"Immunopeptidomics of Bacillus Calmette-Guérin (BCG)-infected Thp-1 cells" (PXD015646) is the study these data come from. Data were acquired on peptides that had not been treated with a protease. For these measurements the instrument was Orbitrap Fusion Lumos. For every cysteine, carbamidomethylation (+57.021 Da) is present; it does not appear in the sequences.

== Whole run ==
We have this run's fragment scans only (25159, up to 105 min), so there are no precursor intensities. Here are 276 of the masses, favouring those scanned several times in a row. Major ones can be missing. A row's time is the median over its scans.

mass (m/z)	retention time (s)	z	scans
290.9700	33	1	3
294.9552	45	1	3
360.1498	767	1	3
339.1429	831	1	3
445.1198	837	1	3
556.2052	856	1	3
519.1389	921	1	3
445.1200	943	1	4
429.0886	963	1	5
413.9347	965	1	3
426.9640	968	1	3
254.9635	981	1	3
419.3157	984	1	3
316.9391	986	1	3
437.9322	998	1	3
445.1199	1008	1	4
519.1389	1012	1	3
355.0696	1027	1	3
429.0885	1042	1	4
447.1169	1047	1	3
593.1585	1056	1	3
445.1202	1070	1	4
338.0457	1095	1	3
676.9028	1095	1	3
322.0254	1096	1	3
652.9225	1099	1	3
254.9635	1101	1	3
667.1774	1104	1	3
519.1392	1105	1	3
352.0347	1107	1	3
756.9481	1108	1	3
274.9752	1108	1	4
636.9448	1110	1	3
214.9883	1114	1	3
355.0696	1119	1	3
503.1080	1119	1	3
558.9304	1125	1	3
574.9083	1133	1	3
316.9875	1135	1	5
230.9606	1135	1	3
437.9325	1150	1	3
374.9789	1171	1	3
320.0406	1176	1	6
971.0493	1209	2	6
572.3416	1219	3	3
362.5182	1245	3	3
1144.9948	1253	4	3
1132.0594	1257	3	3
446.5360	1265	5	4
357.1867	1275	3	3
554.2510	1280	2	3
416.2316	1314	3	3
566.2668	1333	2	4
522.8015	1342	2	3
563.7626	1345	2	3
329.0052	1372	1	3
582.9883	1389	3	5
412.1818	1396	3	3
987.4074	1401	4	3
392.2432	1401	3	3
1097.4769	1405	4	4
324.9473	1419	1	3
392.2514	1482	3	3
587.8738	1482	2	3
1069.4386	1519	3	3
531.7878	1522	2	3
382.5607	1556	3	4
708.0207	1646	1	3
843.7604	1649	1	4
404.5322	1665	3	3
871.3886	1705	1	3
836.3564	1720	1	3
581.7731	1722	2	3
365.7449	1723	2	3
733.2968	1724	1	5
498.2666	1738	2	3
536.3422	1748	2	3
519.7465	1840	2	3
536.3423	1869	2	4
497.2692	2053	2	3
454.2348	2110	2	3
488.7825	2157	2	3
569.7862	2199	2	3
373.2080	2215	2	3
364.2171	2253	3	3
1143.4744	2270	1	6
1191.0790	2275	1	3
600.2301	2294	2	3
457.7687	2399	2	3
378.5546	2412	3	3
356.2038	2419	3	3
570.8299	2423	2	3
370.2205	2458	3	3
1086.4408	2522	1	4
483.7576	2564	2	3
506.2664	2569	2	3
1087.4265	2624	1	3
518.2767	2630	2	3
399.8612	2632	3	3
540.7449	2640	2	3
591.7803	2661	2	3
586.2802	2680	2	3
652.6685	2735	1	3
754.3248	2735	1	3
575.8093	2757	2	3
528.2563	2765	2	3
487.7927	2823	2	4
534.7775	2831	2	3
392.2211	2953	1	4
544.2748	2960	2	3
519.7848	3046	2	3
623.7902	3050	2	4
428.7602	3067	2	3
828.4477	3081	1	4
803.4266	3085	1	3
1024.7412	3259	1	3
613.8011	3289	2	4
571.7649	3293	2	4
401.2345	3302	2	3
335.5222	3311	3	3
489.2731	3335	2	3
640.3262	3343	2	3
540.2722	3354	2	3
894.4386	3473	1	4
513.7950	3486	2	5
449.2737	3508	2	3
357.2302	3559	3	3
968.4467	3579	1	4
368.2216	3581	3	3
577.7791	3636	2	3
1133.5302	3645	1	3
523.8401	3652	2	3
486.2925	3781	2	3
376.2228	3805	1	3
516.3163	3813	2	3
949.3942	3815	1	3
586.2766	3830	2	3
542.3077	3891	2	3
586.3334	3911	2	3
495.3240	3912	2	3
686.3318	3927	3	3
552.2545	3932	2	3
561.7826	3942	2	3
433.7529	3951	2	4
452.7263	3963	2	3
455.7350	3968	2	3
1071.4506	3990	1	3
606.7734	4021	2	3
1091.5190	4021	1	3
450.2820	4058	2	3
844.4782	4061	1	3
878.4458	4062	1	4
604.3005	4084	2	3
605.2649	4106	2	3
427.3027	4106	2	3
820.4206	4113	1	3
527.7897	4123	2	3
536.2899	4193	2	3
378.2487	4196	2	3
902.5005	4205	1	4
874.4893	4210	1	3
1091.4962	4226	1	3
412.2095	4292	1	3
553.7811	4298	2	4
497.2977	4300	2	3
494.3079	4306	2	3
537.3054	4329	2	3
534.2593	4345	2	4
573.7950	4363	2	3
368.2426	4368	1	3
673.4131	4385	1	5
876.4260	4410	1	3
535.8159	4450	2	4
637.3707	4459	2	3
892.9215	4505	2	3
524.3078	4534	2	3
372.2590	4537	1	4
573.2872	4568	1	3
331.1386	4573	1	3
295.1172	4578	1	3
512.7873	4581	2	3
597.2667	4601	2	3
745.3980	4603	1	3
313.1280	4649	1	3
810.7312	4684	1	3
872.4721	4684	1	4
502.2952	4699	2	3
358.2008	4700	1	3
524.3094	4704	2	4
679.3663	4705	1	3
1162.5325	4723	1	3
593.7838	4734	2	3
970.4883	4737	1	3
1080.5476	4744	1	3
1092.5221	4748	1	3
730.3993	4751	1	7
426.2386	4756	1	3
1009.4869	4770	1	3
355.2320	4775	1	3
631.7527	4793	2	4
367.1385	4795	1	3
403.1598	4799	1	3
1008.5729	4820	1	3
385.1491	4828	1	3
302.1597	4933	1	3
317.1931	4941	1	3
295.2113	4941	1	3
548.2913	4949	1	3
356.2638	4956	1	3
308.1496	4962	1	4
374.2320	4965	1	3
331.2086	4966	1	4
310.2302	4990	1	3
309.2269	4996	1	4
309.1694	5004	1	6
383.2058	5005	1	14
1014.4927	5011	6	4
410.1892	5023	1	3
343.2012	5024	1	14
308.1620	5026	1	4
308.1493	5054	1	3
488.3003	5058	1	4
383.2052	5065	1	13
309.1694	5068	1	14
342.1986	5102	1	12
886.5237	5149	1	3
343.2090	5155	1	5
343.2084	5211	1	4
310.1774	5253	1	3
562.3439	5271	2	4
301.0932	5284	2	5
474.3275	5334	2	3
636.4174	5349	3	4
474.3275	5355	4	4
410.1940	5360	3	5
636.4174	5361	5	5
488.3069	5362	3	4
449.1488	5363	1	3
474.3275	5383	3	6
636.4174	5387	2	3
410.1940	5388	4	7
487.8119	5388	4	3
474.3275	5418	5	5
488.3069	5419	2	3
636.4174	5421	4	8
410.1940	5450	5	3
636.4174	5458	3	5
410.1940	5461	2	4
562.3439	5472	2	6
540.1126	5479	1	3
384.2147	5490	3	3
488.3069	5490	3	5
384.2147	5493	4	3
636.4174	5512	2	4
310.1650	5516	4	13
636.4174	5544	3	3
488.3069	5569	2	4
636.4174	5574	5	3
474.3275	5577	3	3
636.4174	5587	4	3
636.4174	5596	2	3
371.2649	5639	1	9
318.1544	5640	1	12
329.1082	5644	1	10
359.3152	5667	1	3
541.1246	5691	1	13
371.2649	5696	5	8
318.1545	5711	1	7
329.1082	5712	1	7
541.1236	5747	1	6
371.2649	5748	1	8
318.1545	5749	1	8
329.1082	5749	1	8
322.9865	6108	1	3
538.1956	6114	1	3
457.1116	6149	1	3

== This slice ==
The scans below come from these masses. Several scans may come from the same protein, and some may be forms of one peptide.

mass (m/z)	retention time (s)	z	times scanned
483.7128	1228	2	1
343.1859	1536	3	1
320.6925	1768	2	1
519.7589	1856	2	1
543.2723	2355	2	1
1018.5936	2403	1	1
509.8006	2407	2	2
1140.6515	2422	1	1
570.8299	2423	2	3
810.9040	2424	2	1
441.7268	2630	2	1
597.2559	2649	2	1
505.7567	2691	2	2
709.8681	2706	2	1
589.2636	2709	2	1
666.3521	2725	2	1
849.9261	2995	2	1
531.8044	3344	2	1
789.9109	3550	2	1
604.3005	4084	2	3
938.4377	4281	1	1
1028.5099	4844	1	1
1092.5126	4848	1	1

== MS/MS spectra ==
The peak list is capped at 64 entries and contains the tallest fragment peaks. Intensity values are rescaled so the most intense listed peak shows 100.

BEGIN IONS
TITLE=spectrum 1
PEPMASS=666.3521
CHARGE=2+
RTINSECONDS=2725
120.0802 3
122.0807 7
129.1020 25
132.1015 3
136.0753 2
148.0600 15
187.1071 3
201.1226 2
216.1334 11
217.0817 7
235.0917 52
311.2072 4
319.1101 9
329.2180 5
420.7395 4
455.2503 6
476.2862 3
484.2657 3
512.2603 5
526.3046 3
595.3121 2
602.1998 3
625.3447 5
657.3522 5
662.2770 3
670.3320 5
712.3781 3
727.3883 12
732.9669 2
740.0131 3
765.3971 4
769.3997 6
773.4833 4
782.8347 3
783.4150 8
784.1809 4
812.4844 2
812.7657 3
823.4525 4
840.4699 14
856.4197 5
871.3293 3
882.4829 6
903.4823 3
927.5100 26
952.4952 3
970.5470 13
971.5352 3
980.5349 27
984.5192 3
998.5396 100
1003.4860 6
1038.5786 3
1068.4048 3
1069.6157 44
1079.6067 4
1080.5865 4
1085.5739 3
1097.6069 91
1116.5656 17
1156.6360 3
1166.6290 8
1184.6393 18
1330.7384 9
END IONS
ID: SKLFNHLSAVSE
Confidence: firm, 99%
Competing matches: n/a
Protein: Adenylyl cyclase-associated protein 1 (CAP1, Q01518, Homo sapiens)
Peaks accounted for: 120.0802 F immonium; 148.0600 y1; 187.1071 int VS; 201.1226 int LS; 216.1334 b2; 217.0817 y2-H2O; 235.0917 y2; 311.2072 b3-H2O; 329.2180 b3; 420.7395 b7^2; 455.2503 b8-H2O^2; 476.2862 b4; 512.2603 int LFNH; 727.3883 b6; 840.4699 b7; 856.4197 y8; 927.5100 b8; 970.5470 a9; 980.5349 b9-H2O; 998.5396 b9; 1003.4860 y9; 1069.6157 a10; 1079.6067 b10-H2O; 1080.5865 b10-NH3; 1097.6069 b10; 1116.5656 y10; 1166.6290 b11-H2O; 1184.6393 b11

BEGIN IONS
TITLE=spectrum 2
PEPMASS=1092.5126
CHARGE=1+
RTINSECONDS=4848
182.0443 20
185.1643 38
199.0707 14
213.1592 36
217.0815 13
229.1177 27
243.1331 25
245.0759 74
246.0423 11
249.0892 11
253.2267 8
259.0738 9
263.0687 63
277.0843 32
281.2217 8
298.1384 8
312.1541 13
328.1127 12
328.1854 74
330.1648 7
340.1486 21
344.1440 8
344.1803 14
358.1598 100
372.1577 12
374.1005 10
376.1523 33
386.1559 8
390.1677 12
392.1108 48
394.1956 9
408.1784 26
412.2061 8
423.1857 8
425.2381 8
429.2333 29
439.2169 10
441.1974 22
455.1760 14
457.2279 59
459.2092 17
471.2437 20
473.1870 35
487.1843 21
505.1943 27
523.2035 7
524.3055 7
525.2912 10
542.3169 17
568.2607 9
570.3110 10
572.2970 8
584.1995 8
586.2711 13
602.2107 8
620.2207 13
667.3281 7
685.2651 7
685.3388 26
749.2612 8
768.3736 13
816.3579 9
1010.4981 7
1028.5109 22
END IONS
ID: VLDELDM[Oxidation]EL
Confidence: firm, 99%
Competing matches: n/a
Protein: Gamma-interferon-inducible lysosomal thiol reductase (IFI30, P13284, Homo sapiens)
Peaks accounted for: 185.1643 a2; 213.1592 b2; 243.1331 y2-H2O; 328.1854 b3; 340.1486 int LDE-H2O; 344.1803 y3-CH4SO; 358.1598 int LDE; 374.1005 int DM[Oxidation]E-H2O; 376.1523 int LDM[Oxidation]; 390.1677 y3-H2O; 392.1108 int DM[Oxidation]E; 408.1784 y3; 429.2333 a4; 439.2169 b4-H2O; 457.2279 b4; 459.2092 y4-CH4SO; 471.2437 int LDEL; 473.1870 int DELD; 505.1943 y4-H2O; 523.2035 y4; 542.3169 a5; 570.3110 b5; 667.3281 b6-H2O; 685.3388 b6; 768.3736 b7-CH4SO; 816.3579 y7-CH4SO; 1028.5109 p-CH4SO

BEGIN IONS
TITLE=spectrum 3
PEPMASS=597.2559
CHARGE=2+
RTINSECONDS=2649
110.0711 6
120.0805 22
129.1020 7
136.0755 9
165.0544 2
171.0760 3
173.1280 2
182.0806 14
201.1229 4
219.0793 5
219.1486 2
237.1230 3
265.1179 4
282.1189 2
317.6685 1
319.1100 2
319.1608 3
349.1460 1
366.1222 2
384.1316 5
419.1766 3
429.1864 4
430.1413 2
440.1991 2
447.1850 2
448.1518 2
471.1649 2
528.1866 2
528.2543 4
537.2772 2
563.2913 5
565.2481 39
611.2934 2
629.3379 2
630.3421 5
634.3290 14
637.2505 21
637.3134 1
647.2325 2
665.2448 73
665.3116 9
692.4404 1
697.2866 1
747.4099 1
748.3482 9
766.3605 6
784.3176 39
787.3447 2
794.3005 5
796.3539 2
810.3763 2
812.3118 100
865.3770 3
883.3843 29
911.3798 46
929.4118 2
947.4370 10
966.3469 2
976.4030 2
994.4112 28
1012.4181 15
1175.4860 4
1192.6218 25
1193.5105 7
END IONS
ID: DMHSGHFVTY
Confidence: firm, 99%
Competing matches: n/a
Protein: Ubiquitin carboxyl-terminal hydrolase 30 (USP30, Q70CQ3, Homo sapiens)
Peaks accounted for: 110.0711 H immonium; 120.0805 F immonium; 136.0755 Y immonium; 173.1280 int VT-CO; 182.0806 y1; 201.1229 int VT; 219.0793 a2; 265.1179 y2-H2O; 282.1189 int HSG; 366.1222 b3-H2O; 384.1316 b3; 419.1766 int HSGH; 429.1864 int SGHF; 447.1850 b8-H2O^2; 471.1649 b4; 528.1866 b5; 637.2505 a6; 647.2325 b6-H2O; 665.2448 b6; 784.3176 a7; 794.3005 b7-H2O; 810.3763 y7; 812.3118 b7; 883.3843 a8; 911.3798 b8; 947.4370 y8; 994.4112 b9-H2O

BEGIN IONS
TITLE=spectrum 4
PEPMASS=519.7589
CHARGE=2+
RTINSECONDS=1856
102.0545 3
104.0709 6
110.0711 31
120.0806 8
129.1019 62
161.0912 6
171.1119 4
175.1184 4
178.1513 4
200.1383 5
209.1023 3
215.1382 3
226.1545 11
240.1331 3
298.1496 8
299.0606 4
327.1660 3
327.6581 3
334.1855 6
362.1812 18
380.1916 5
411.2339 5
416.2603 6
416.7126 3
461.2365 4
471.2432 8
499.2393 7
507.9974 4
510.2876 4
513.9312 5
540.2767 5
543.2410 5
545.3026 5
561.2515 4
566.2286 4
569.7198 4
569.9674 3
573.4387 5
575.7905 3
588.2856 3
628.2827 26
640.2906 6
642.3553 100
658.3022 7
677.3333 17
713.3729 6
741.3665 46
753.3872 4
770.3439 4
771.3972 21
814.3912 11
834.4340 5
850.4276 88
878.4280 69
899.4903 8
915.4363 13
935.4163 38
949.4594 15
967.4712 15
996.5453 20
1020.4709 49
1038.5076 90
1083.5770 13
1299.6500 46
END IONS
ID: [Gln->pyro-Glu]-QLHHELHAA
Confidence: firm, 99%
Competing matches: n/a
Protein: DENN domain-containing protein 3 (DENND3, A2RUS2, Homo sapiens)
Peaks accounted for: 102.0545 E immonium; 110.0711 H immonium; 161.0912 y2; 298.1496 y3; 334.1855 a3; 362.1812 b3; 380.1916 int HEL; 411.2339 y4; 471.2432 a4; 499.2393 b4; 540.2767 y5; 628.2827 b5; 677.3333 y6; 713.3729 a6; 741.3665 b6; 814.3912 y7; 850.4276 a7; 878.4280 b7; 949.4594 b8; 1038.5076 p

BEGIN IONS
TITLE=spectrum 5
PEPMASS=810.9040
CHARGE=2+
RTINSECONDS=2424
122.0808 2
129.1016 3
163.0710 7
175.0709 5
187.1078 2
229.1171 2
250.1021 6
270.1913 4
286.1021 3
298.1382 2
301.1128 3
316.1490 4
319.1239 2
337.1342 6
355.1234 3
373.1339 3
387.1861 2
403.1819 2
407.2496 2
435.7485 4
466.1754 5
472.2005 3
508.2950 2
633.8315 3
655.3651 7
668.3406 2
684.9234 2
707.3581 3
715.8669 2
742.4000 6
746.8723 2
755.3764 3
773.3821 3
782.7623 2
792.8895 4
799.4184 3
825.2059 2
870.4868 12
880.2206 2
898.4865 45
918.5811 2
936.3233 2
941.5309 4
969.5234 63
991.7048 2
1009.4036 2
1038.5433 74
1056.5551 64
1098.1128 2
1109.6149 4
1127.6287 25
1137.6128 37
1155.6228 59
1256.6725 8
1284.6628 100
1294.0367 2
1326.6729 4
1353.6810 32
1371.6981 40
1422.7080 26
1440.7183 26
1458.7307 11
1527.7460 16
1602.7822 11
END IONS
ID: LRHTFSGVASVESSSG
Confidence: firm, 99%
Competing matches: n/a
Protein: Alpha-2-HS-glycoprotein (AHSG, P12763, Bos taurus), a common contaminant
Peaks accounted for: 163.0710 y2; 175.0709 int SS; 187.1078 int SV; 229.1171 int VE; 250.1021 y3; 270.1913 b2; 298.1382 int SVE-H2O; 316.1490 int SVE; 319.1239 y4-H2O; 337.1342 y4; 387.1861 int ASVE; 403.1819 int SVES; 407.2496 b3; 466.1754 y5; 508.2950 b4; 633.8315 b12-H2O^2; 655.3651 b5; 742.4000 b6; 773.3821 b15^2; 799.4184 b7; 870.4868 a8; 898.4865 b8; 941.5309 a9; 969.5234 b9; 1038.5433 b10-H2O; 1056.5551 b10; 1127.6287 a11; 1137.6128 b11-H2O; 1155.6228 b11; 1256.6725 a12; 1284.6628 b12; 1353.6810 b13-H2O; 1371.6981 b13; 1440.7183 b14-H2O; 1458.7307 b14; 1527.7460 b15-H2O

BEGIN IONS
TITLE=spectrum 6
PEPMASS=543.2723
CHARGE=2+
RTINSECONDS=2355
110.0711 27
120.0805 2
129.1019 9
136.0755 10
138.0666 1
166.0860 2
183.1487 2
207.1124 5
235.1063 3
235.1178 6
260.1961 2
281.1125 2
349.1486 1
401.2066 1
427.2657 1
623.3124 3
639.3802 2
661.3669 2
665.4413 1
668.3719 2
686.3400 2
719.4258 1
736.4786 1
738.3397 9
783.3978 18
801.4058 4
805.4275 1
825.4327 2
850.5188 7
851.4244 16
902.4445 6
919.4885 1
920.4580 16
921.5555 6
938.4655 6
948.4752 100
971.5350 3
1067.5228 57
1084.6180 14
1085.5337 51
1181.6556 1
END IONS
ID: HPIDRSVDF
Confidence: firm, 99%
Competing matches: n/a
Protein: Mitochondrial fission process protein 1 (MTFP1, Q9UDX5, Homo sapiens)
Peaks accounted for: 110.0711 H immonium; 120.0805 F immonium; 166.0860 y1; 235.1178 b2; 281.1125 y2; 623.3124 y5; 668.3719 int PIDRSV; 738.3397 y6; 805.4275 b7; 851.4244 y7; 902.4445 b8-H2O; 920.4580 b8; 948.4752 y8; 1085.5337 p

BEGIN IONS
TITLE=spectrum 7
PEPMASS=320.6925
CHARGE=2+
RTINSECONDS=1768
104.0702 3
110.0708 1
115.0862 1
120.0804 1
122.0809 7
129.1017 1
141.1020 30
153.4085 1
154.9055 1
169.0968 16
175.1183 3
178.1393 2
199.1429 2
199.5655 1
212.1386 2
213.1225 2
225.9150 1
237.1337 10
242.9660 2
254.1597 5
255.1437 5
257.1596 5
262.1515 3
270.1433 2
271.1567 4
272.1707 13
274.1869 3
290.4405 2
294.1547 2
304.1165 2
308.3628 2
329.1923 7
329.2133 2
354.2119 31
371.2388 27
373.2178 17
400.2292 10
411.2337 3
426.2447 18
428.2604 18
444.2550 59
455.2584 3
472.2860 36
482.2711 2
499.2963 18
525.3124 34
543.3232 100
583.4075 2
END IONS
ID: no confident match

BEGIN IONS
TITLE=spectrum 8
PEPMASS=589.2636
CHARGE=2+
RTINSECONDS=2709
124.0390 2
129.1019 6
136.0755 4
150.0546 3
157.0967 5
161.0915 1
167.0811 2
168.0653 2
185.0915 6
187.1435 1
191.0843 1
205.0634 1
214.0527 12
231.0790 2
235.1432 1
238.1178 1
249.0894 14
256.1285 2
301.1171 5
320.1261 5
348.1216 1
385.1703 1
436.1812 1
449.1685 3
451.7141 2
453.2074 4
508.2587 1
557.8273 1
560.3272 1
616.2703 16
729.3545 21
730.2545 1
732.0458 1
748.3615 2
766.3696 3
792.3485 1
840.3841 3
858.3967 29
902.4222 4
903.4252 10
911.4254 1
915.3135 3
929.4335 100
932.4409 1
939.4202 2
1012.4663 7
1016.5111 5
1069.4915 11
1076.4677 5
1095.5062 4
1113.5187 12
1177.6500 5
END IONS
ID: TM[Oxidation]AEIYRDY
Confidence: firm, 99%
Competing matches: n/a
Protein: Microtubule-associated protein 1 light chain 3 gamma (MAP1LC3C, Q9BXW4, Homo sapiens)
Peaks accounted for: 136.0755 Y immonium; 185.0915 b2-CH4SO; 231.0790 b2-H2O; 249.0894 b2; 256.1285 b3-CH4SO; 320.1261 b3; 348.1216 int M[Oxidation]AE; 385.1703 b4-CH4SO; 436.1812 y3-NH3; 449.1685 b4; 453.2074 y3; 616.2703 y4; 729.3545 y5; 840.3841 y6-H2O; 858.3967 y6; 911.4254 y7-H2O; 929.4335 y7; 932.4409 b8-CH4SO; 1012.4663 y8-CH4SO; 1076.4677 y8

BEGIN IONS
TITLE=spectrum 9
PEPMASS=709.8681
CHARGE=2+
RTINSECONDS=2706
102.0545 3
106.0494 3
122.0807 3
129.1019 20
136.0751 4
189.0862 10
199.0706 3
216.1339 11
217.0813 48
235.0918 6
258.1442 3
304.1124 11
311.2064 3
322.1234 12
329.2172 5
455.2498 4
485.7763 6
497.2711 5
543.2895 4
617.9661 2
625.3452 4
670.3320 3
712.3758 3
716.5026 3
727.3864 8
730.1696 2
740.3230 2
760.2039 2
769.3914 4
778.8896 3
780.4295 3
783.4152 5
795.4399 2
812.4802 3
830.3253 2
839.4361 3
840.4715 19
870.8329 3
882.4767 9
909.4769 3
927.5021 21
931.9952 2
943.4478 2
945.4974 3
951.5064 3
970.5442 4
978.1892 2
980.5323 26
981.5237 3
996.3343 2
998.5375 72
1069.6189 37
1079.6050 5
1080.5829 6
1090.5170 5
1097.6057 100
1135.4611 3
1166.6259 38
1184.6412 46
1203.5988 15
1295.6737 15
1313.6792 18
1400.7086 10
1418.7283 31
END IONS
Relative to scan 1, this peptide measures about 87.03 Da heavier. Recurring here: that scan's b2, b3, b6, b7, b8, b9, b10 and b11. Shifted by that mass: scan 1's y1 to 235.0918 (y2 here), y2 to 322.1234 (y3 here), y8 to 943.4478 (y9 here), y9 to 1090.5170 (y10 here), y10 to 1203.5988 (y11 here).
ID: SKLFNHLSAVSES
Confidence: firm, 99%
Competing matches: n/a
Protein: Adenylyl cyclase-associated protein 1 (CAP1, Q01518, Homo sapiens)
Peaks accounted for: 102.0545 E immonium; 106.0494 y1; 216.1339 b2; 217.0813 y2-H2O; 235.0918 y2; 258.1442 int SAV; 304.1124 y3-H2O; 311.2064 b3-H2O; 322.1234 y3; 329.2172 b3; 455.2498 b8-H2O^2; 727.3864 b6; 812.4802 a7; 840.4715 b7; 927.5021 b8; 943.4478 y9; 970.5442 a9; 980.5323 b9-H2O; 998.5375 b9; 1069.6189 a10; 1079.6050 b10-H2O; 1080.5829 b10-NH3; 1090.5170 y10; 1097.6057 b10; 1166.6259 b11-H2O; 1184.6412 b11; 1203.5988 y11; 1295.6737 b12-H2O; 1313.6792 b12; 1418.7283 p

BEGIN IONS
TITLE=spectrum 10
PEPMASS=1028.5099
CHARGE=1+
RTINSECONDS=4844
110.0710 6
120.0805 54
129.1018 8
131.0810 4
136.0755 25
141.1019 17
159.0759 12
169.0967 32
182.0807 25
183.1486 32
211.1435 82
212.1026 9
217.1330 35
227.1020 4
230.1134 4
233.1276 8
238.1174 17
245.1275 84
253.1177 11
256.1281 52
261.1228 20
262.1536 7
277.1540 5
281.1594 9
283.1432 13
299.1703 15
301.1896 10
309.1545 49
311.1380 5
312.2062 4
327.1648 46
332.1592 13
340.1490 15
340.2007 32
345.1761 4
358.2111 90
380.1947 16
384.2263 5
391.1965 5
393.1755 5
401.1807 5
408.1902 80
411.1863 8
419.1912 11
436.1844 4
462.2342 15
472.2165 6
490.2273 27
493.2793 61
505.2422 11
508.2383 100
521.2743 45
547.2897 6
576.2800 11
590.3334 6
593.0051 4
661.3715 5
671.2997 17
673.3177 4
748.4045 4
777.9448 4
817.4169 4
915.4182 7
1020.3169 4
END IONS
ID: LPFYPASAY
Confidence: firm, 99%
Competing matches: n/a
Protein: Constitutive coactivator of PPAR-gamma-like protein 1 (FAM120A, Q9NZB2, Homo sapiens)
Peaks accounted for: 120.0805 F immonium; 131.0810 int AS-CO; 136.0755 Y immonium; 141.1019 int PA-CO; 159.0759 int AS; 169.0967 int PA; 182.0807 y1; 183.1486 a2; 211.1435 b2; 212.1026 int ASA-H2O; 217.1330 int PF-CO; 230.1134 int ASA; 233.1276 int YP-CO; 238.1174 int PAS-H2O; 245.1275 int PF; 253.1177 y2; 256.1281 int PAS; 261.1228 int YP; 283.1432 int FY-CO; 311.1380 int FY; 327.1648 int PASA; 332.1592 int YPA; 340.1490 y3; 358.2111 b3; 393.1755 y4-H2O; 408.1902 int PFY; 411.1863 y4; 419.1912 int YPAS; 490.2273 y5-H2O; 493.2793 a4; 505.2422 int PFYP; 508.2383 y5; 521.2743 b4; 576.2800 int PFYPA; 671.2997 y6; 915.4182 y8

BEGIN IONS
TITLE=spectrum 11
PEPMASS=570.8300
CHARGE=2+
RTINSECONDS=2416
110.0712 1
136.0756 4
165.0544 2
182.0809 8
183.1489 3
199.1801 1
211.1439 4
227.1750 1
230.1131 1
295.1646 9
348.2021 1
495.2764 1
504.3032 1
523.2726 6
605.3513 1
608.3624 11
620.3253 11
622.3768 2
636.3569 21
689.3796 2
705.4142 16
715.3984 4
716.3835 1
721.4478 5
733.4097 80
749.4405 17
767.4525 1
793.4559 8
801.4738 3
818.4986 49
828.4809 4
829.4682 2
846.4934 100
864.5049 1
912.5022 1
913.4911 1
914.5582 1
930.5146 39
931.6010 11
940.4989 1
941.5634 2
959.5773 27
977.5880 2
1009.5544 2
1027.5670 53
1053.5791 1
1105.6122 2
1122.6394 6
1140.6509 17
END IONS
ID: LPHRTQILY
Confidence: firm, 99%
Competing matches: n/a
Protein: tRNA (adenine(58)-N(1))-methyltransferase catalytic subunit TRMT61A (TRMT61A, Q96FX7, Homo sapiens)
Peaks accounted for: 110.0712 H immonium; 136.0756 Y immonium; 182.0809 y1; 183.1489 a2; 199.1801 int IL-CO; 211.1439 b2; 227.1750 int IL; 230.1131 int TQ; 295.1646 y2; 348.2021 b3; 504.3032 b4; 523.2726 int HRTQ; 605.3513 b5; 620.3253 y5-NH3; 705.4142 a6; 715.3984 b6-H2O; 716.3835 b6-NH3; 733.4097 b6; 793.4559 y6; 818.4986 a7; 828.4809 b7-H2O; 829.4682 b7-NH3; 846.4934 b7; 912.5022 y7-H2O; 913.4911 y7-NH3; 930.5146 y7; 941.5634 b8-H2O; 959.5773 b8; 1009.5544 y8-H2O; 1027.5670 y8; 1140.6509 p

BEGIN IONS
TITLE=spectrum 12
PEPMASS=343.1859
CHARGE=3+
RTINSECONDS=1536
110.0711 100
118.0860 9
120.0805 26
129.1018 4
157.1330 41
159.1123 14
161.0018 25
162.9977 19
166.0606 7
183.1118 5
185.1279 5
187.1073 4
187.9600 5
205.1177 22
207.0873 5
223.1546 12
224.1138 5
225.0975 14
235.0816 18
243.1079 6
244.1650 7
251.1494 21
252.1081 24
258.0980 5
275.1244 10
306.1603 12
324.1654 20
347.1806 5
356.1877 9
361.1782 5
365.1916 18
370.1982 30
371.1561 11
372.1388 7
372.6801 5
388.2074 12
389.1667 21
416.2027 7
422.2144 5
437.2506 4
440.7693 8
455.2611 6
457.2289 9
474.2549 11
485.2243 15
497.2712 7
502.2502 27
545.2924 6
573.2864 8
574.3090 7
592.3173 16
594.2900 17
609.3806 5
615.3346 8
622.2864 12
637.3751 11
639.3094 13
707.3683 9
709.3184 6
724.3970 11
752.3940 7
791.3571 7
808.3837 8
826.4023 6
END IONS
ID: ALNHHIHSV
Confidence: firm, 99%
Competing matches: n/a
Protein: Neogenin (NEO1, Q92859, Homo sapiens)
Peaks accounted for: 110.0711 H immonium; 118.0860 y1; 157.1330 a2; 185.1279 b2; 187.1073 y2-H2O; 205.1177 y2; 324.1654 y3-H2O; 356.1877 y6-H2O^2; 365.1916 y6^2; 388.2074 int HHI; 389.1667 int NHH; 422.2144 y7^2; 437.2506 y4-H2O; 455.2611 y4; 502.2502 int LNHH; 545.2924 a5; 573.2864 b5; 574.3090 y5-H2O; 592.3173 y5

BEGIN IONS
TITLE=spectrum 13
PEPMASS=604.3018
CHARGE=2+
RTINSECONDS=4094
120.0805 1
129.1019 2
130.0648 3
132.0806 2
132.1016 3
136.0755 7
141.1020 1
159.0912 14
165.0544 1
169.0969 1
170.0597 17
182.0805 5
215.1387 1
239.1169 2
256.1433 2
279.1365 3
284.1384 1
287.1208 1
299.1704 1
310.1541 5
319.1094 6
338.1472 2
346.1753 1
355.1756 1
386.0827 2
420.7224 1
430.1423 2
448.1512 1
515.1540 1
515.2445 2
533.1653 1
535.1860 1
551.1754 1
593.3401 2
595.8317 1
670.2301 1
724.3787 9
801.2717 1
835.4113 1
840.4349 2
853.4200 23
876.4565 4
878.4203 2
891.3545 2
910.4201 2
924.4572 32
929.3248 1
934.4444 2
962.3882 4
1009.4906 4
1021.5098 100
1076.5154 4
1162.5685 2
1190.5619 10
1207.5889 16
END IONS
ID: WPAEMRVGVY
Confidence: firm, 99%
Competing matches: n/a
Protein: Translocation protein SEC62 (SEC62, Q99442, Homo sapiens)
Peaks accounted for: 136.0755 Y immonium; 141.1020 int PA-CO; 159.0912 W immonium; 169.0969 int PA; 182.0805 y1; 256.1433 a2; 284.1384 b2; 355.1756 b3; 593.3401 y5; 724.3787 y6; 835.4113 y7-H2O; 853.4200 y7; 910.4201 b8-NH3; 924.4572 y8; 1009.4906 b9-NH3; 1021.5098 y9; 1207.5889 p

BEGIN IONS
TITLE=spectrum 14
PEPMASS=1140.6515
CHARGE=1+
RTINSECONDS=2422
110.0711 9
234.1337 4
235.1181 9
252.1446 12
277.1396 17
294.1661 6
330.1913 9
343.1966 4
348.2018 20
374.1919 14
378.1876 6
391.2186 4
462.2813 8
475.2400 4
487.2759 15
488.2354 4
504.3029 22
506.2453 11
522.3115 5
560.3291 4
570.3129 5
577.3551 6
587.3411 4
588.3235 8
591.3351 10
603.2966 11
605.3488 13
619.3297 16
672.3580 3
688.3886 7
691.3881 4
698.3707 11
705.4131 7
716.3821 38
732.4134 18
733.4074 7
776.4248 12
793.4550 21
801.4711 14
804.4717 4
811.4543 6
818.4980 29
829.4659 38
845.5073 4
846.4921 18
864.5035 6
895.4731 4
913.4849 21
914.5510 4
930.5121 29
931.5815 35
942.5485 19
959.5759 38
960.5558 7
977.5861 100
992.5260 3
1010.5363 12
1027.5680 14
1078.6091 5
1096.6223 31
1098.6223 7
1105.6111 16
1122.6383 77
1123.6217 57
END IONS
Same neutral mass as scan 11, at another charge and at about the same time. Recurring here: scan 11's b4, b5, b6, b7, b8, y6, y7 and y8.
ID: LPHRTQILY
Confidence: firm, 99%
Competing matches: n/a
Protein: tRNA (adenine(58)-N(1))-methyltransferase catalytic subunit TRMT61A (TRMT61A, Q96FX7, Homo sapiens)
Peaks accounted for: 110.0711 H immonium; 235.1181 int PH; 294.1661 int HR; 343.1966 int TQI; 348.2018 b3; 391.2186 int PHR; 487.2759 b4-NH3; 504.3029 b4; 577.3551 a5; 587.3411 b5-H2O; 588.3235 b5-NH3; 605.3488 b5; 705.4131 a6; 716.3821 b6-NH3; 733.4074 b6; 776.4248 y6-NH3; 793.4550 y6; 818.4980 a7; 829.4659 b7-NH3; 846.4921 b7; 913.4849 y7-NH3; 930.5121 y7; 931.5815 a8; 942.5485 b8-NH3; 959.5759 b8; 1010.5363 y8-NH3; 1027.5680 y8; 1122.6383 p-H2O; 1123.6217 p-NH3

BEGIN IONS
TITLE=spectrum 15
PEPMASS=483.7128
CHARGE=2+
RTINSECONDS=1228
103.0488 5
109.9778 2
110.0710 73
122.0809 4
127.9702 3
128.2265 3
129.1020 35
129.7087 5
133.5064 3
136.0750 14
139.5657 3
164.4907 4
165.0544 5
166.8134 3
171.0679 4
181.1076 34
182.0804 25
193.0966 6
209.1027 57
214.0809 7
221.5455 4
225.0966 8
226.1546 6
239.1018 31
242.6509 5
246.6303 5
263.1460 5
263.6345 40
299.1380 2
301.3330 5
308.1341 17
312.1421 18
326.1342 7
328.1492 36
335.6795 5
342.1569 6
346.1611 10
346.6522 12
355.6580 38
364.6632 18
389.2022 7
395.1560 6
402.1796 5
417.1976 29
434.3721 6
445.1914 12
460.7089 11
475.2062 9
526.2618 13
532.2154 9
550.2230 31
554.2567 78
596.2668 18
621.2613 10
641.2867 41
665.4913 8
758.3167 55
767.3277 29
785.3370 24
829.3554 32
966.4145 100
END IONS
ID: HAHAHSSGY
Confidence: firm, 99%
Competing matches: n/a
Protein: SOSS complex subunit C (INIP, Q9NRY2, Homo sapiens)
Peaks accounted for: 110.0710 H immonium; 136.0750 Y immonium; 181.1076 a2; 182.0804 y1; 209.1027 b2; 225.0966 int HS; 239.1018 y2; 312.1421 b6-H2O^2; 326.1342 y3; 328.1492 b3-H2O; 346.1611 b3; 355.6580 b7-H2O^2; 364.6632 b7^2; 389.2022 a4; 395.1560 y4-H2O; 417.1976 b4; 526.2618 a5; 532.2154 y5-H2O; 550.2230 y5; 554.2567 b5; 621.2613 y6; 641.2867 b6; 758.3167 y7; 767.3277 b8-H2O; 785.3370 b8; 829.3554 y8; 966.4145 p

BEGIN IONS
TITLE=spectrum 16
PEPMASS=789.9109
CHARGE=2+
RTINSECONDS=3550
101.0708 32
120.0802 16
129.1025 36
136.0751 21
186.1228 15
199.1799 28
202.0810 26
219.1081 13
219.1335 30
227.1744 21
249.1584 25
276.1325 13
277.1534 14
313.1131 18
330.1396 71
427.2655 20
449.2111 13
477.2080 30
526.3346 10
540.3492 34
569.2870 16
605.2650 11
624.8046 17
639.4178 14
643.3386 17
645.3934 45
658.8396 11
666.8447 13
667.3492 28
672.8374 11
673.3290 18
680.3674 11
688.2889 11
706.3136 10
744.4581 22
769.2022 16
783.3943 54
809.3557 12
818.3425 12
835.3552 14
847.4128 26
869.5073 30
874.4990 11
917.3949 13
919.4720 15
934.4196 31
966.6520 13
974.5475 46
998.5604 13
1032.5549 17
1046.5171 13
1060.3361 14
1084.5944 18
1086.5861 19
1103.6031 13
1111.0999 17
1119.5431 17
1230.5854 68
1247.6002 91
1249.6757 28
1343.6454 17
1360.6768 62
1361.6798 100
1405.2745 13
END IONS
ID: SNQFQTEVGKQLIS
Confidence: firm, 99%
Competing matches: n/a
Protein: Integrin beta-2 (ITGB2, P05107, Homo sapiens)
Peaks accounted for: 101.0708 Q immonium; 120.0802 F immonium; 186.1228 int GK; 199.1799 int LI-CO; 202.0810 b2; 219.1335 y2; 227.1744 int LI; 276.1325 int QF; 313.1131 b3-NH3; 330.1396 b3; 427.2655 int GKQL; 449.2111 a4; 477.2080 b4; 605.2650 b5; 645.3934 y6; 680.3674 y12-H2O^2; 706.3136 b6; 744.4581 y7; 835.3552 b7; 917.3949 b8-NH3; 934.4196 b8; 974.5475 y9; 1084.5944 y10-H2O; 1119.5431 b10; 1247.6002 b11; 1249.6757 y11; 1343.6454 b12-NH3; 1360.6768 b12; 1361.6798 b12+i

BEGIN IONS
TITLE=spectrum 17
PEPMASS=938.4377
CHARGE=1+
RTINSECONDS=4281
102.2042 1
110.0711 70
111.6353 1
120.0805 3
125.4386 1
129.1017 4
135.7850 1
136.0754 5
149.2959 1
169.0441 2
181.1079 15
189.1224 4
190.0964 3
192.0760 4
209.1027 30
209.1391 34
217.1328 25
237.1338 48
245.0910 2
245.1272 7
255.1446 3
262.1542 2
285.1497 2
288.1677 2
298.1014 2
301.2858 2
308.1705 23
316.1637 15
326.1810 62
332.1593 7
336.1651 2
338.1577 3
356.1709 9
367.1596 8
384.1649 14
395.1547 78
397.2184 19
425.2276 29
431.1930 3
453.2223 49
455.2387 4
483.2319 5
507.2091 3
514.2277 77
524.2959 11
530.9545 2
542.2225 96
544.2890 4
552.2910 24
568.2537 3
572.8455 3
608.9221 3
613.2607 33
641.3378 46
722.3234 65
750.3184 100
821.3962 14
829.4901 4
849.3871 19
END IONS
ID: [Gln->pyro-Glu]-QADPFAHVA
Confidence: firm, 99%
Competing matches: n/a
Protein: Polyphosphoinositide phosphatase (FIG4, Q92562, Homo sapiens)
Peaks accounted for: 110.0711 H immonium; 120.0805 F immonium; 181.1079 int AH-CO; 189.1224 y2; 209.1027 int AH; 209.1391 int HV-CO; 217.1328 int PF-CO; 237.1338 int HV; 245.1272 int PF; 298.1014 b3; 308.1705 y3-H2O; 316.1637 int PFA; 326.1810 y3; 356.1709 int FAH; 367.1596 a4; 395.1547 b4; 397.2184 y4; 431.1930 int ADPF; 453.2223 int PFAH; 455.2387 int FAHV; 514.2277 a5; 542.2225 b5; 544.2890 y5; 552.2910 int PFAHV; 613.2607 b6; 641.3378 y6; 722.3234 a7; 750.3184 b7; 821.3962 a8; 849.3871 b8

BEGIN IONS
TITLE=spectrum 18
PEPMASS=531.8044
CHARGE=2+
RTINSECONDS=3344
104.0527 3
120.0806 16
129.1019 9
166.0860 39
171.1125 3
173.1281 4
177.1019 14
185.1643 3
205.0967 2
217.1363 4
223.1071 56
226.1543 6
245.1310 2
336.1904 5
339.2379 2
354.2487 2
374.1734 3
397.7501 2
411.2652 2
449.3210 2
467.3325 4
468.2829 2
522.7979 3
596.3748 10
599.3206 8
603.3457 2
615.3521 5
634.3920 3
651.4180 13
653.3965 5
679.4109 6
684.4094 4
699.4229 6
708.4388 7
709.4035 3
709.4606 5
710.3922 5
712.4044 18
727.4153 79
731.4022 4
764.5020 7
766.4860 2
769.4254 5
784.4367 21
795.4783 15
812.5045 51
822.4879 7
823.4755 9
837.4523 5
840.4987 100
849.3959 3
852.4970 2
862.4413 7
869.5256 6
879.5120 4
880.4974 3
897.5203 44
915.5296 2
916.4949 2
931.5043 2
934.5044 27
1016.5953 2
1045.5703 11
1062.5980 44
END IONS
ID: KPKLEMIGF
Confidence: firm, 99%
Competing matches: n/a
Protein: Conserved oligomeric Golgi complex subunit 2 (COG2, Q14746, Homo sapiens)
Peaks accounted for: 104.0527 M immonium; 120.0806 F immonium; 166.0860 y1; 171.1125 int IG; 205.0967 y2-H2O; 217.1363 int MI-CO; 223.1071 y2; 226.1543 b2; 245.1310 int MI; 336.1904 y3; 339.2379 int PKL; 354.2487 b3; 374.1734 int LEM; 449.3210 b4-H2O; 467.3325 b4; 468.2829 int PKLE; 522.7979 p-H2O^2; 596.3748 b5; 599.3206 int PKLEM; 699.4229 a6; 709.4035 b6-H2O; 710.3922 b6-NH3; 712.4044 int PKLEMI; 727.4153 b6; 812.5045 a7; 822.4879 b7-H2O; 823.4755 b7-NH3; 837.4523 y7; 840.4987 b7; 869.5256 a8; 879.5120 b8-H2O; 880.4974 b8-NH3; 897.5203 b8; 916.4949 y8-H2O; 934.5044 y8; 1062.5980 p

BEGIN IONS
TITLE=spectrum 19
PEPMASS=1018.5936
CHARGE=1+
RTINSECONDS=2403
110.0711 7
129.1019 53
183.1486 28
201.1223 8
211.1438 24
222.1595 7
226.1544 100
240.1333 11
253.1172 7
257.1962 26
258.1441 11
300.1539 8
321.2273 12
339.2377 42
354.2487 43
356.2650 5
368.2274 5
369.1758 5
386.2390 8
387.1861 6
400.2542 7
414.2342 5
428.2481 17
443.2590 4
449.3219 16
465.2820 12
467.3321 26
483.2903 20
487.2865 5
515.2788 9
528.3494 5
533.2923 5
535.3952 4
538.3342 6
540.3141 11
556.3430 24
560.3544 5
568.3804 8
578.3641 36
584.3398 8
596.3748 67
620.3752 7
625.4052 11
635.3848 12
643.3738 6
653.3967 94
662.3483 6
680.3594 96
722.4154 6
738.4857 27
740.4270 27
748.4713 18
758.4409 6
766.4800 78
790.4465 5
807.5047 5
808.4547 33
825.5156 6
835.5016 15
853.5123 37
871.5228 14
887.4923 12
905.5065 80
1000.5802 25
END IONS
ID: LPKKEGLSF
Confidence: firm, 99%
Competing matches: n/a
Protein: Rab11 family-interacting protein 1 (RAB11FIP1, Q6WKZ4, Homo sapiens)
Peaks accounted for: 183.1486 a2; 201.1223 int LS; 211.1438 b2; 226.1544 int PK; 240.1333 int KE-H2O; 253.1172 y2; 257.1962 int KK; 258.1441 int KE; 300.1539 int EGL; 339.2377 b3; 354.2487 int PKK; 368.2274 int KKE-H2O; 386.2390 int KKE; 387.1861 int EGLS; 428.2481 int KEGL; 443.2590 int KKEG; 449.3219 b4-H2O; 467.3321 b4; 483.2903 int PKKE; 540.3141 int PKKEG; 568.3804 a5; 578.3641 b5-H2O; 596.3748 b5; 625.4052 a6; 635.3848 b6-H2O; 653.3967 b6; 662.3483 y6-H2O; 680.3594 y6; 738.4857 a7; 748.4713 b7-H2O; 766.4800 b7; 790.4465 y7-H2O; 808.4547 y7; 825.5156 a8; 835.5016 b8-H2O; 853.5123 b8; 887.4923 y8-H2O; 905.5065 y8; 1000.5802 p-H2O

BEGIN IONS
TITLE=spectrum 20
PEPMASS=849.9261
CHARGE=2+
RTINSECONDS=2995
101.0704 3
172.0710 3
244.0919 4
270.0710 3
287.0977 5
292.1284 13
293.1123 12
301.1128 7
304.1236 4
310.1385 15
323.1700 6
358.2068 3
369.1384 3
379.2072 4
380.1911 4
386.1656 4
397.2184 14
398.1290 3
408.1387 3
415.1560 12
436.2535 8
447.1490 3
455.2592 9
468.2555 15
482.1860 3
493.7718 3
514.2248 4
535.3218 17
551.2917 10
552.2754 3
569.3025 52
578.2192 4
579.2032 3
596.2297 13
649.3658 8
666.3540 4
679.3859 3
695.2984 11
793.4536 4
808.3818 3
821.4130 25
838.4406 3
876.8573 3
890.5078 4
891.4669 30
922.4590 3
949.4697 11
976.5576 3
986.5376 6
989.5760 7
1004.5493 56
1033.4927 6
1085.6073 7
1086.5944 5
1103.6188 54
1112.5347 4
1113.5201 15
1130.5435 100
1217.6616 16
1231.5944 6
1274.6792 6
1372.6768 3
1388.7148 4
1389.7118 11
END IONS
ID: GNPKATPPQIVNGDQY
Confidence: firm, 99%
Competing matches: n/a
Protein: SH3 domain-binding glutamic acid-rich-like protein 3 (SH3BGRL3, Q9H299, Homo sapiens)
Peaks accounted for: 101.0704 Q immonium; 172.0710 b2; 244.0919 int DQ; 287.0977 int NGD; 292.1284 y2-H2O; 293.1123 y2-NH3; 301.1128 int GDQ; 310.1385 y2; 323.1700 int PPQ; 379.2072 b4-H2O; 380.1911 b4-NH3; 386.1656 int VNGD; 397.2184 b4; 408.1387 y3-NH3; 415.1560 int NGDQ; 436.2535 int PPQI; 455.2592 int QIVN; 468.2555 b5; 482.1860 y4; 493.7718 b10-H2O^2; 535.3218 int PPQIV; 551.2917 b6-H2O; 552.2754 b6-NH3; 569.3025 b6; 578.2192 y5-H2O; 579.2032 y5-NH3; 596.2297 y5; 649.3658 int PPQIVN; 666.3540 b7; 695.2984 y6; 808.3818 y7; 821.4130 y15^2; 891.4669 b9; 976.5576 a10; 986.5376 b10-H2O; 1004.5493 b10; 1033.4927 y9; 1085.6073 b11-H2O; 1086.5944 b11-NH3; 1103.6188 b11; 1112.5347 y10-H2O; 1113.5201 y10-NH3; 1130.5435 y10; 1217.6616 b12; 1231.5944 y11; 1274.6792 b13; 1372.6768 b14-NH3; 1389.7118 b14

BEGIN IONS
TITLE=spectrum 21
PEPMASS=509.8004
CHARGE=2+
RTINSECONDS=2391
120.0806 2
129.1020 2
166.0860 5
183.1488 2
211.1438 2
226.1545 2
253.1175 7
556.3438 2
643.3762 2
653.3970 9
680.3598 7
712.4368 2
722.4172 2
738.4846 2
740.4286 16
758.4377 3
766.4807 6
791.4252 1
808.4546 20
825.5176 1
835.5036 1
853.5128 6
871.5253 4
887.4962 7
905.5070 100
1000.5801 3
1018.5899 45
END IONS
The same neutral mass as scan 19, in a different charge state and at about the same time. Recurring here: scan 19's b2, b6, b7, b8, y2, y6, y7 and y8.
ID: LPKKEGLSF
Confidence: fair, 65%
Competing matches: IPKQVSISF (speculative, 30%)
More than one sequence is compatible with the scan.
Protein: Rab11 family-interacting protein 1 (RAB11FIP1, Q6WKZ4, Homo sapiens), if the peptide is right
Peaks accounted for, taking the likeliest candidate: 120.0806 F immonium; 166.0860 y1; 183.1488 a2; 211.1438 b2; 226.1545 int PK; 253.1175 y2; 653.3970 b6; 680.3598 y6; 738.4846 a7; 766.4807 b7; 791.4252 y7-NH3; 808.4546 y7; 825.5176 a8; 835.5036 b8-H2O; 853.5128 b8; 887.4962 y8-H2O; 905.5070 y8; 1018.5899 p

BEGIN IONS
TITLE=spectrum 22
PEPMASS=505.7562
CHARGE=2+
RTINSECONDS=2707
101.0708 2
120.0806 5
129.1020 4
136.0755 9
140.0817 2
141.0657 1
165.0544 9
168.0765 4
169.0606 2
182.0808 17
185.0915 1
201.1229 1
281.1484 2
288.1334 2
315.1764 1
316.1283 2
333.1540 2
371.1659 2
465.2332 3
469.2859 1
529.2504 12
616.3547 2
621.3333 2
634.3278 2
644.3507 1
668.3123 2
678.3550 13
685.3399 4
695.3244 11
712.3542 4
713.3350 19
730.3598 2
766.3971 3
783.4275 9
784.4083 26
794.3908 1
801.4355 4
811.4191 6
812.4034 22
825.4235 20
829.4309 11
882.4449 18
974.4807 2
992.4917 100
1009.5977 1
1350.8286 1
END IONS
ID: QGFGRPSVY
Confidence: firm, 99%
Competing matches: n/a
Protein: Hippocampus abundant transcript-like protein 1 (MFSD14B, Q5SR56, Homo sapiens)
Peaks accounted for: 101.0708 a1; 120.0806 F immonium; 136.0755 Y immonium; 168.0765 b2-H2O; 169.0606 b2-NH3; 182.0808 y1; 185.0915 int PS; 281.1484 y2; 316.1283 b3-NH3; 333.1540 b3; 465.2332 y4; 529.2504 b5-NH3; 621.3333 y5; 678.3550 y6; 712.3542 b7-H2O; 713.3350 b7-NH3; 730.3598 b7; 801.4355 a8; 811.4191 b8-H2O; 812.4034 b8-NH3; 825.4235 y7; 829.4309 b8; 882.4449 y8

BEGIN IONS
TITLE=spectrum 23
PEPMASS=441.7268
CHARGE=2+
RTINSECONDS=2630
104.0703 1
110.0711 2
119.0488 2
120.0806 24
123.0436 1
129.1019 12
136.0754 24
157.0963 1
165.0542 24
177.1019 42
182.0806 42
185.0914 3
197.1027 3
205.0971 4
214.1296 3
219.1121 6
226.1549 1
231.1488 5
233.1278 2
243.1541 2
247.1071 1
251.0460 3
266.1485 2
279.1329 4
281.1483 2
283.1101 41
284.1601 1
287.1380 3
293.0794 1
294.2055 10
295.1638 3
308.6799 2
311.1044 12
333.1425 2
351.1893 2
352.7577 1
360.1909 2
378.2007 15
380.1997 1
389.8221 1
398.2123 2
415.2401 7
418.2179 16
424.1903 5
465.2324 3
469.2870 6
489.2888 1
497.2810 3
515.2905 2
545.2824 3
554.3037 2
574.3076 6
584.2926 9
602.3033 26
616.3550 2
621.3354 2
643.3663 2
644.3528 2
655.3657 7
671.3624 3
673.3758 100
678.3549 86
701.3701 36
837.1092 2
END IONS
Relative to scan 22, this peptide measures about 128.06 Da lighter. The peaks in common include scan 22's y1, y2, y4, y5 and y6. Moved by the same mass: that scan's b3 to 205.0971 (b2 here), b7 to 602.3033 (b6 here), b8 to 701.3701 (b7 here).
ID: GFGRPSVY
Confidence: good, 90%
Competing matches: n/a
Protein: Hippocampus abundant transcript-like protein 1 (MFSD14B, Q5SR56, Homo sapiens)
Peaks accounted for: 120.0806 F immonium; 136.0754 Y immonium; 157.0963 int PS-CO; 177.1019 a2; 182.0806 y1; 185.0914 int PS; 205.0971 b2; 214.1296 int GR; 266.1485 int PSV-H2O; 281.1483 y2; 284.1601 int PSV; 351.1893 b7^2; 398.2123 int GRPS; 418.2179 b4; 465.2324 y4; 574.3076 a6; 584.2926 b6-H2O; 602.3033 b6; 621.3354 y5; 673.3758 a7; 678.3549 y6; 701.3701 b7

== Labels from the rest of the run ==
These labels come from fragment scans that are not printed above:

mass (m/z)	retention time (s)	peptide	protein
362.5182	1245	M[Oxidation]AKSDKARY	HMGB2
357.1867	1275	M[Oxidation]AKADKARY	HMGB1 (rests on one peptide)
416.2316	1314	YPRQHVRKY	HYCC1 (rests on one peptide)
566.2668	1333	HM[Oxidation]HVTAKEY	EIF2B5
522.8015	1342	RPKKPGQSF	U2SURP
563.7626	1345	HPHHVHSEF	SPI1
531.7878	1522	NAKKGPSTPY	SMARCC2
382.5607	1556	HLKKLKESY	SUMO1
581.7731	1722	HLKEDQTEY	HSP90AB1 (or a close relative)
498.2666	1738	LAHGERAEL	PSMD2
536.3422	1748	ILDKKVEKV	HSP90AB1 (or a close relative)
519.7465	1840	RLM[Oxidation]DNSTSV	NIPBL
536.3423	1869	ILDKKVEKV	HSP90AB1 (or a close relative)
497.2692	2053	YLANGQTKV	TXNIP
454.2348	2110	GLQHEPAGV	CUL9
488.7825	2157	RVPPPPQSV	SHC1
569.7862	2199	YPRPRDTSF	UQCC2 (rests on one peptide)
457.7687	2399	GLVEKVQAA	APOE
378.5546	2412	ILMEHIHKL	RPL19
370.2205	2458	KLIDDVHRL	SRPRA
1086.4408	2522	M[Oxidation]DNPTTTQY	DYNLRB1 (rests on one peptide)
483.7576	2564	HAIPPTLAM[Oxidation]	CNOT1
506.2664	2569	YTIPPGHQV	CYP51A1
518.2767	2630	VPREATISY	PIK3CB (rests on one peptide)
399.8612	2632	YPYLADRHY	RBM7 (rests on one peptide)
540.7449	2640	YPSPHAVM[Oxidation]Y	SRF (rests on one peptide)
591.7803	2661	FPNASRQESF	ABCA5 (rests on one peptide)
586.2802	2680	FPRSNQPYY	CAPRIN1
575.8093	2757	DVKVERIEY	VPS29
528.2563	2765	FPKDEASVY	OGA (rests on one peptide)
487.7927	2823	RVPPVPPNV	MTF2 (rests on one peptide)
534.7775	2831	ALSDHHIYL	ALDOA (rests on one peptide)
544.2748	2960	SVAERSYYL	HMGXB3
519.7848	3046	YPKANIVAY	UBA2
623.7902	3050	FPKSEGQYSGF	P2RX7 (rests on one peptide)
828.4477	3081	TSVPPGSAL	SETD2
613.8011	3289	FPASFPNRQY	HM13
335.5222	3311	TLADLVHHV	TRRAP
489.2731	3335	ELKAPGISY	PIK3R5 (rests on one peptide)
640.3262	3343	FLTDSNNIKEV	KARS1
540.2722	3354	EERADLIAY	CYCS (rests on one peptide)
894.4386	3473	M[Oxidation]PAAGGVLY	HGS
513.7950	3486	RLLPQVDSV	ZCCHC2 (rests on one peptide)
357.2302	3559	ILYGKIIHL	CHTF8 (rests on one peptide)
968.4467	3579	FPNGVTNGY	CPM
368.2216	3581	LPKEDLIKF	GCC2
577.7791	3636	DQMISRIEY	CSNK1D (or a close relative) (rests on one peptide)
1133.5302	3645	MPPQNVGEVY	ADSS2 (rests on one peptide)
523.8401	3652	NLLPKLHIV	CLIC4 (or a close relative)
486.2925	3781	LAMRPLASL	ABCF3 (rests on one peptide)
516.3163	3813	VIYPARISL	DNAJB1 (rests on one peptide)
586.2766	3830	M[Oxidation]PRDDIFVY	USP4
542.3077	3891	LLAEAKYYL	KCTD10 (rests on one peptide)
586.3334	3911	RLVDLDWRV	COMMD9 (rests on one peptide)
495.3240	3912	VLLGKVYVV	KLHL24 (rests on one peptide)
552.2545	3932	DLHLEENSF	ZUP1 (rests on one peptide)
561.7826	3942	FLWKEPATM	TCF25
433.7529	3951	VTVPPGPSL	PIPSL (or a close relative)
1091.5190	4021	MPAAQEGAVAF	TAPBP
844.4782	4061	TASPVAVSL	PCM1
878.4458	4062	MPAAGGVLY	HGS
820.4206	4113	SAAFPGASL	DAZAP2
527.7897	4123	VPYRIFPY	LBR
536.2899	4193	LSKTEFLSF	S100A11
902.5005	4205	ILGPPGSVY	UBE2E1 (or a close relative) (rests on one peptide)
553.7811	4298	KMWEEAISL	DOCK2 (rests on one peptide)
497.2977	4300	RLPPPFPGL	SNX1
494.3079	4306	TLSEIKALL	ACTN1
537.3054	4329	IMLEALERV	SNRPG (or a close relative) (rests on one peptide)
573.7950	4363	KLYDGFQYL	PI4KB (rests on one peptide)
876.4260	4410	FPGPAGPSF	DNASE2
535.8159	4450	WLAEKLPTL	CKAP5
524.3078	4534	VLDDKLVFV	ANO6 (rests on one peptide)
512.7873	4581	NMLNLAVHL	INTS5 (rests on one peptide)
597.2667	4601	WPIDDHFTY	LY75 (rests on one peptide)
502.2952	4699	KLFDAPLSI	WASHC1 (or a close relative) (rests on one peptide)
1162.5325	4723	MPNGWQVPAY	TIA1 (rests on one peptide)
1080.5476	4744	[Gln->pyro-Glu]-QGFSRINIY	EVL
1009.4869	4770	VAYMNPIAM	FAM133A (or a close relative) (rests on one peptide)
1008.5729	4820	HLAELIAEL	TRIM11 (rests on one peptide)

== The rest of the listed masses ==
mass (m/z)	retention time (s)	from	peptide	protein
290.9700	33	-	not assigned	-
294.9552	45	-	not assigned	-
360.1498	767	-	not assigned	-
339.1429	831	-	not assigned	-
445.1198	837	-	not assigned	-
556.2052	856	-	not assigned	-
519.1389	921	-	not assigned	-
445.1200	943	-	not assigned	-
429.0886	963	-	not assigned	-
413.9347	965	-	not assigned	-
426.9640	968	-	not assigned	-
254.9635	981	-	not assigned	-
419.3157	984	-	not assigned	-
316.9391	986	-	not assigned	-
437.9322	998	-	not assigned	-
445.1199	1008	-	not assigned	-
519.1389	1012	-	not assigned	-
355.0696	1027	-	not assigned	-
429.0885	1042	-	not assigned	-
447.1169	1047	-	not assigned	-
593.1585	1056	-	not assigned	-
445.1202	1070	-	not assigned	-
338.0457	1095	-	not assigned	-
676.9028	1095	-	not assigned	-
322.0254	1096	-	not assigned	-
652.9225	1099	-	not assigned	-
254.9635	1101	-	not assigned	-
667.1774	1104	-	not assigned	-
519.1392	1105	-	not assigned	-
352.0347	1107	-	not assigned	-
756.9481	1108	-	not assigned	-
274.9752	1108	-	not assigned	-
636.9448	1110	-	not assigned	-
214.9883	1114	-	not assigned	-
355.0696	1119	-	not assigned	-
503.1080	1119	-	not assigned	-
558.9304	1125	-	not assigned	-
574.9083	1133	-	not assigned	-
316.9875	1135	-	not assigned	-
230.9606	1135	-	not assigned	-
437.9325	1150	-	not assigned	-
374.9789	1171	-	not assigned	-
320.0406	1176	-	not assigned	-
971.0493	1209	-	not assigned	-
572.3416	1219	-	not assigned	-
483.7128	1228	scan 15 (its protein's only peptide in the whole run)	HAHAHSSGY	INIP (rests on one peptide)
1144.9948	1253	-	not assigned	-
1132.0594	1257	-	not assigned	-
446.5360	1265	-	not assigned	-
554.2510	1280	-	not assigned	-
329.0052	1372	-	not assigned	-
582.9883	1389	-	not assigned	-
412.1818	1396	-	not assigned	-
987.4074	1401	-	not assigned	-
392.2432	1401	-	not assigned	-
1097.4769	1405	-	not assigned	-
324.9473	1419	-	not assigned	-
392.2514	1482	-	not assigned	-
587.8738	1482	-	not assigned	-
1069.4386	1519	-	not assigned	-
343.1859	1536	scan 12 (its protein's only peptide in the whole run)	ALNHHIHSV	NEO1 (rests on one peptide)
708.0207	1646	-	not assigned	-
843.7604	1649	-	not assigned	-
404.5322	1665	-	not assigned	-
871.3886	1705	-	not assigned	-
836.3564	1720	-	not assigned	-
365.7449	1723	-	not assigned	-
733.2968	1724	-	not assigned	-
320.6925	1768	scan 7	not assigned	-
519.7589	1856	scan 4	[Gln->pyro-Glu]-QLHHELHAA	DENND3
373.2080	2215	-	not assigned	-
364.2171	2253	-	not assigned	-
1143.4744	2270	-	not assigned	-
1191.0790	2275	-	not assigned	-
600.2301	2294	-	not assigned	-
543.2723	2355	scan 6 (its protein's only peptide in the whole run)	HPIDRSVDF	MTFP1 (rests on one peptide)
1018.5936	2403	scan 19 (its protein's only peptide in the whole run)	LPKKEGLSF	RAB11FIP1 (rests on one peptide)
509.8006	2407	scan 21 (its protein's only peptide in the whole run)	LPKKEGLSF (uncertain)	RAB11FIP1, if the peptide is right (rests on one peptide)
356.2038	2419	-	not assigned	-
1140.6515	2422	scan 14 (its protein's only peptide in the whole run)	LPHRTQILY	TRMT61A (rests on one peptide)
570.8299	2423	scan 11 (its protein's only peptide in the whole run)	LPHRTQILY	TRMT61A (rests on one peptide)
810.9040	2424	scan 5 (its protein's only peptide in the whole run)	LRHTFSGVASVESSSG	AHSG of Bos taurus, a contaminant (rests on one peptide)
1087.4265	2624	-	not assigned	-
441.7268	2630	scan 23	GFGRPSVY	MFSD14B
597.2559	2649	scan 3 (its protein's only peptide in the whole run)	DMHSGHFVTY	USP30 (rests on one peptide)
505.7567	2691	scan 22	QGFGRPSVY	MFSD14B
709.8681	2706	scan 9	SKLFNHLSAVSES	CAP1
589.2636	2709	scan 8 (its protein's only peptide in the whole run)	TM[Oxidation]AEIYRDY	MAP1LC3C (rests on one peptide)
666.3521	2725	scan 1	SKLFNHLSAVSE	CAP1
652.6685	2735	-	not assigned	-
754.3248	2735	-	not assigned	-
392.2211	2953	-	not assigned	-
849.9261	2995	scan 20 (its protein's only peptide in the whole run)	GNPKATPPQIVNGDQY	SH3BGRL3 (rests on one peptide)
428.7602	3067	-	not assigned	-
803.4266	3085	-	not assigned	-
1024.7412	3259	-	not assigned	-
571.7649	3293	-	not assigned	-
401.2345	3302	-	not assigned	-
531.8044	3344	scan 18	KPKLEMIGF	COG2
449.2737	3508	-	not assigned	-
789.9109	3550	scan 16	SNQFQTEVGKQLIS	ITGB2
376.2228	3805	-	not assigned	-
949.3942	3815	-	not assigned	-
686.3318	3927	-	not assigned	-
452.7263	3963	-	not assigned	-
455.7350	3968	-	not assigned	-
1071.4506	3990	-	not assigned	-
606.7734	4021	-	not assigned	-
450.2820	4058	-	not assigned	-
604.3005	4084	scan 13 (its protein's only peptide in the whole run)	WPAEMRVGVY	SEC62 (rests on one peptide)
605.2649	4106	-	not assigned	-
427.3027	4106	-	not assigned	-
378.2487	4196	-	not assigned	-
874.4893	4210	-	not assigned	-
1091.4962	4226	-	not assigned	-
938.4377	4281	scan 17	[Gln->pyro-Glu]-QADPFAHVA	FIG4
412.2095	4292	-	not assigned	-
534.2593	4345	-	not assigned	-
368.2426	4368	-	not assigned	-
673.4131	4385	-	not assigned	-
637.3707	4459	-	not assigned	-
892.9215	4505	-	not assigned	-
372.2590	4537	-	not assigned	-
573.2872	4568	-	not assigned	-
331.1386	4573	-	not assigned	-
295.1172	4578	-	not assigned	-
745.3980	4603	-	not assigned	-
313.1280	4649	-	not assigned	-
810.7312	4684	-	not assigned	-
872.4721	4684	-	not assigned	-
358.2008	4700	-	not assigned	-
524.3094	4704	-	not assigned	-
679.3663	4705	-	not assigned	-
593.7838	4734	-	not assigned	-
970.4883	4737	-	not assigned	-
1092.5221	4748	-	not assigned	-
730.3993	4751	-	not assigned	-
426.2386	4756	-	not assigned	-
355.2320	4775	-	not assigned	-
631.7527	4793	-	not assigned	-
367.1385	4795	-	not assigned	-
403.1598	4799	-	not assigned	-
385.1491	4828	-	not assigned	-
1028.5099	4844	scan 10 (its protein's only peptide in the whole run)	LPFYPASAY	FAM120A (rests on one peptide)
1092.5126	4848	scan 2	VLDELDM[Oxidation]EL	IFI30
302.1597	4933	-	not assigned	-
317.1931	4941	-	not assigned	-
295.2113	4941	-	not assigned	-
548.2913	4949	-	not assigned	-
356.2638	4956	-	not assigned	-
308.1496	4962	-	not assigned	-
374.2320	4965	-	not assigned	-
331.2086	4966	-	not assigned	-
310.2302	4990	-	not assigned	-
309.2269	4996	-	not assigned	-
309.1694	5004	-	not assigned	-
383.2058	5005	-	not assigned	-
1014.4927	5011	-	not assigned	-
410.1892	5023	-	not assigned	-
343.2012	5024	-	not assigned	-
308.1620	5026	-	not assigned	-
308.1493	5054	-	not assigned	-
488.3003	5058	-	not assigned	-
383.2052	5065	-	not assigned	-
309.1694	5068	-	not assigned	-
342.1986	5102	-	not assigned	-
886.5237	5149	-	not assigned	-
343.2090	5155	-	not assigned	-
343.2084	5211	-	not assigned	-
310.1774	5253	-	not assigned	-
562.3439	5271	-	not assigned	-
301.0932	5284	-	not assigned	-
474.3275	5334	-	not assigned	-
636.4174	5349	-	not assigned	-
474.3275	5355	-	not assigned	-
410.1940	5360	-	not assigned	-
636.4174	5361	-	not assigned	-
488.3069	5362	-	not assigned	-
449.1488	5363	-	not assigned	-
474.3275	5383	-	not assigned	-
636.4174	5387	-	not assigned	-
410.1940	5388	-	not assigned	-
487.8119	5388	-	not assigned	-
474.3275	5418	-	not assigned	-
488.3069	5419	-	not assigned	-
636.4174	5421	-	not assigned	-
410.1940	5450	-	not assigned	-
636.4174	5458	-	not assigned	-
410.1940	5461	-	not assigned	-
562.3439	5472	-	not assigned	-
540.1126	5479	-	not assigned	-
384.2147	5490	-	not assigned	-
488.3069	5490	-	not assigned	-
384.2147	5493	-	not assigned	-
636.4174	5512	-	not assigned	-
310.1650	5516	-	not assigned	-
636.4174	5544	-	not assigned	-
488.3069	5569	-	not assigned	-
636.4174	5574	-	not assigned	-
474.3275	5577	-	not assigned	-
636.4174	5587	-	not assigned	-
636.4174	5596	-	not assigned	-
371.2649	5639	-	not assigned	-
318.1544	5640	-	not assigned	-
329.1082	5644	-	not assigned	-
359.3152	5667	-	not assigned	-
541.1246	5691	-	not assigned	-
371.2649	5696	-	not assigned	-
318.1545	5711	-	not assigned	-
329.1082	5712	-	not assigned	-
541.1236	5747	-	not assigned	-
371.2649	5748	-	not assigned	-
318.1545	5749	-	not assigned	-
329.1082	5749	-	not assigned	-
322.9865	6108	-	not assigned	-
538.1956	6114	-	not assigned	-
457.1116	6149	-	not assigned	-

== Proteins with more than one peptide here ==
- Scans 1 and 9: 2 peptides of Adenylyl cyclase-associated protein 1 (CAP1, Q01518, Homo sapiens). These scans cover residues 125-137 of its 475 residues.
- Scans 22 and 23: 2 peptides of Hippocampus abundant transcript-like protein 1 (MFSD14B, Q5SR56, Homo sapiens). These scans cover residues 38-46 of its 506 residues.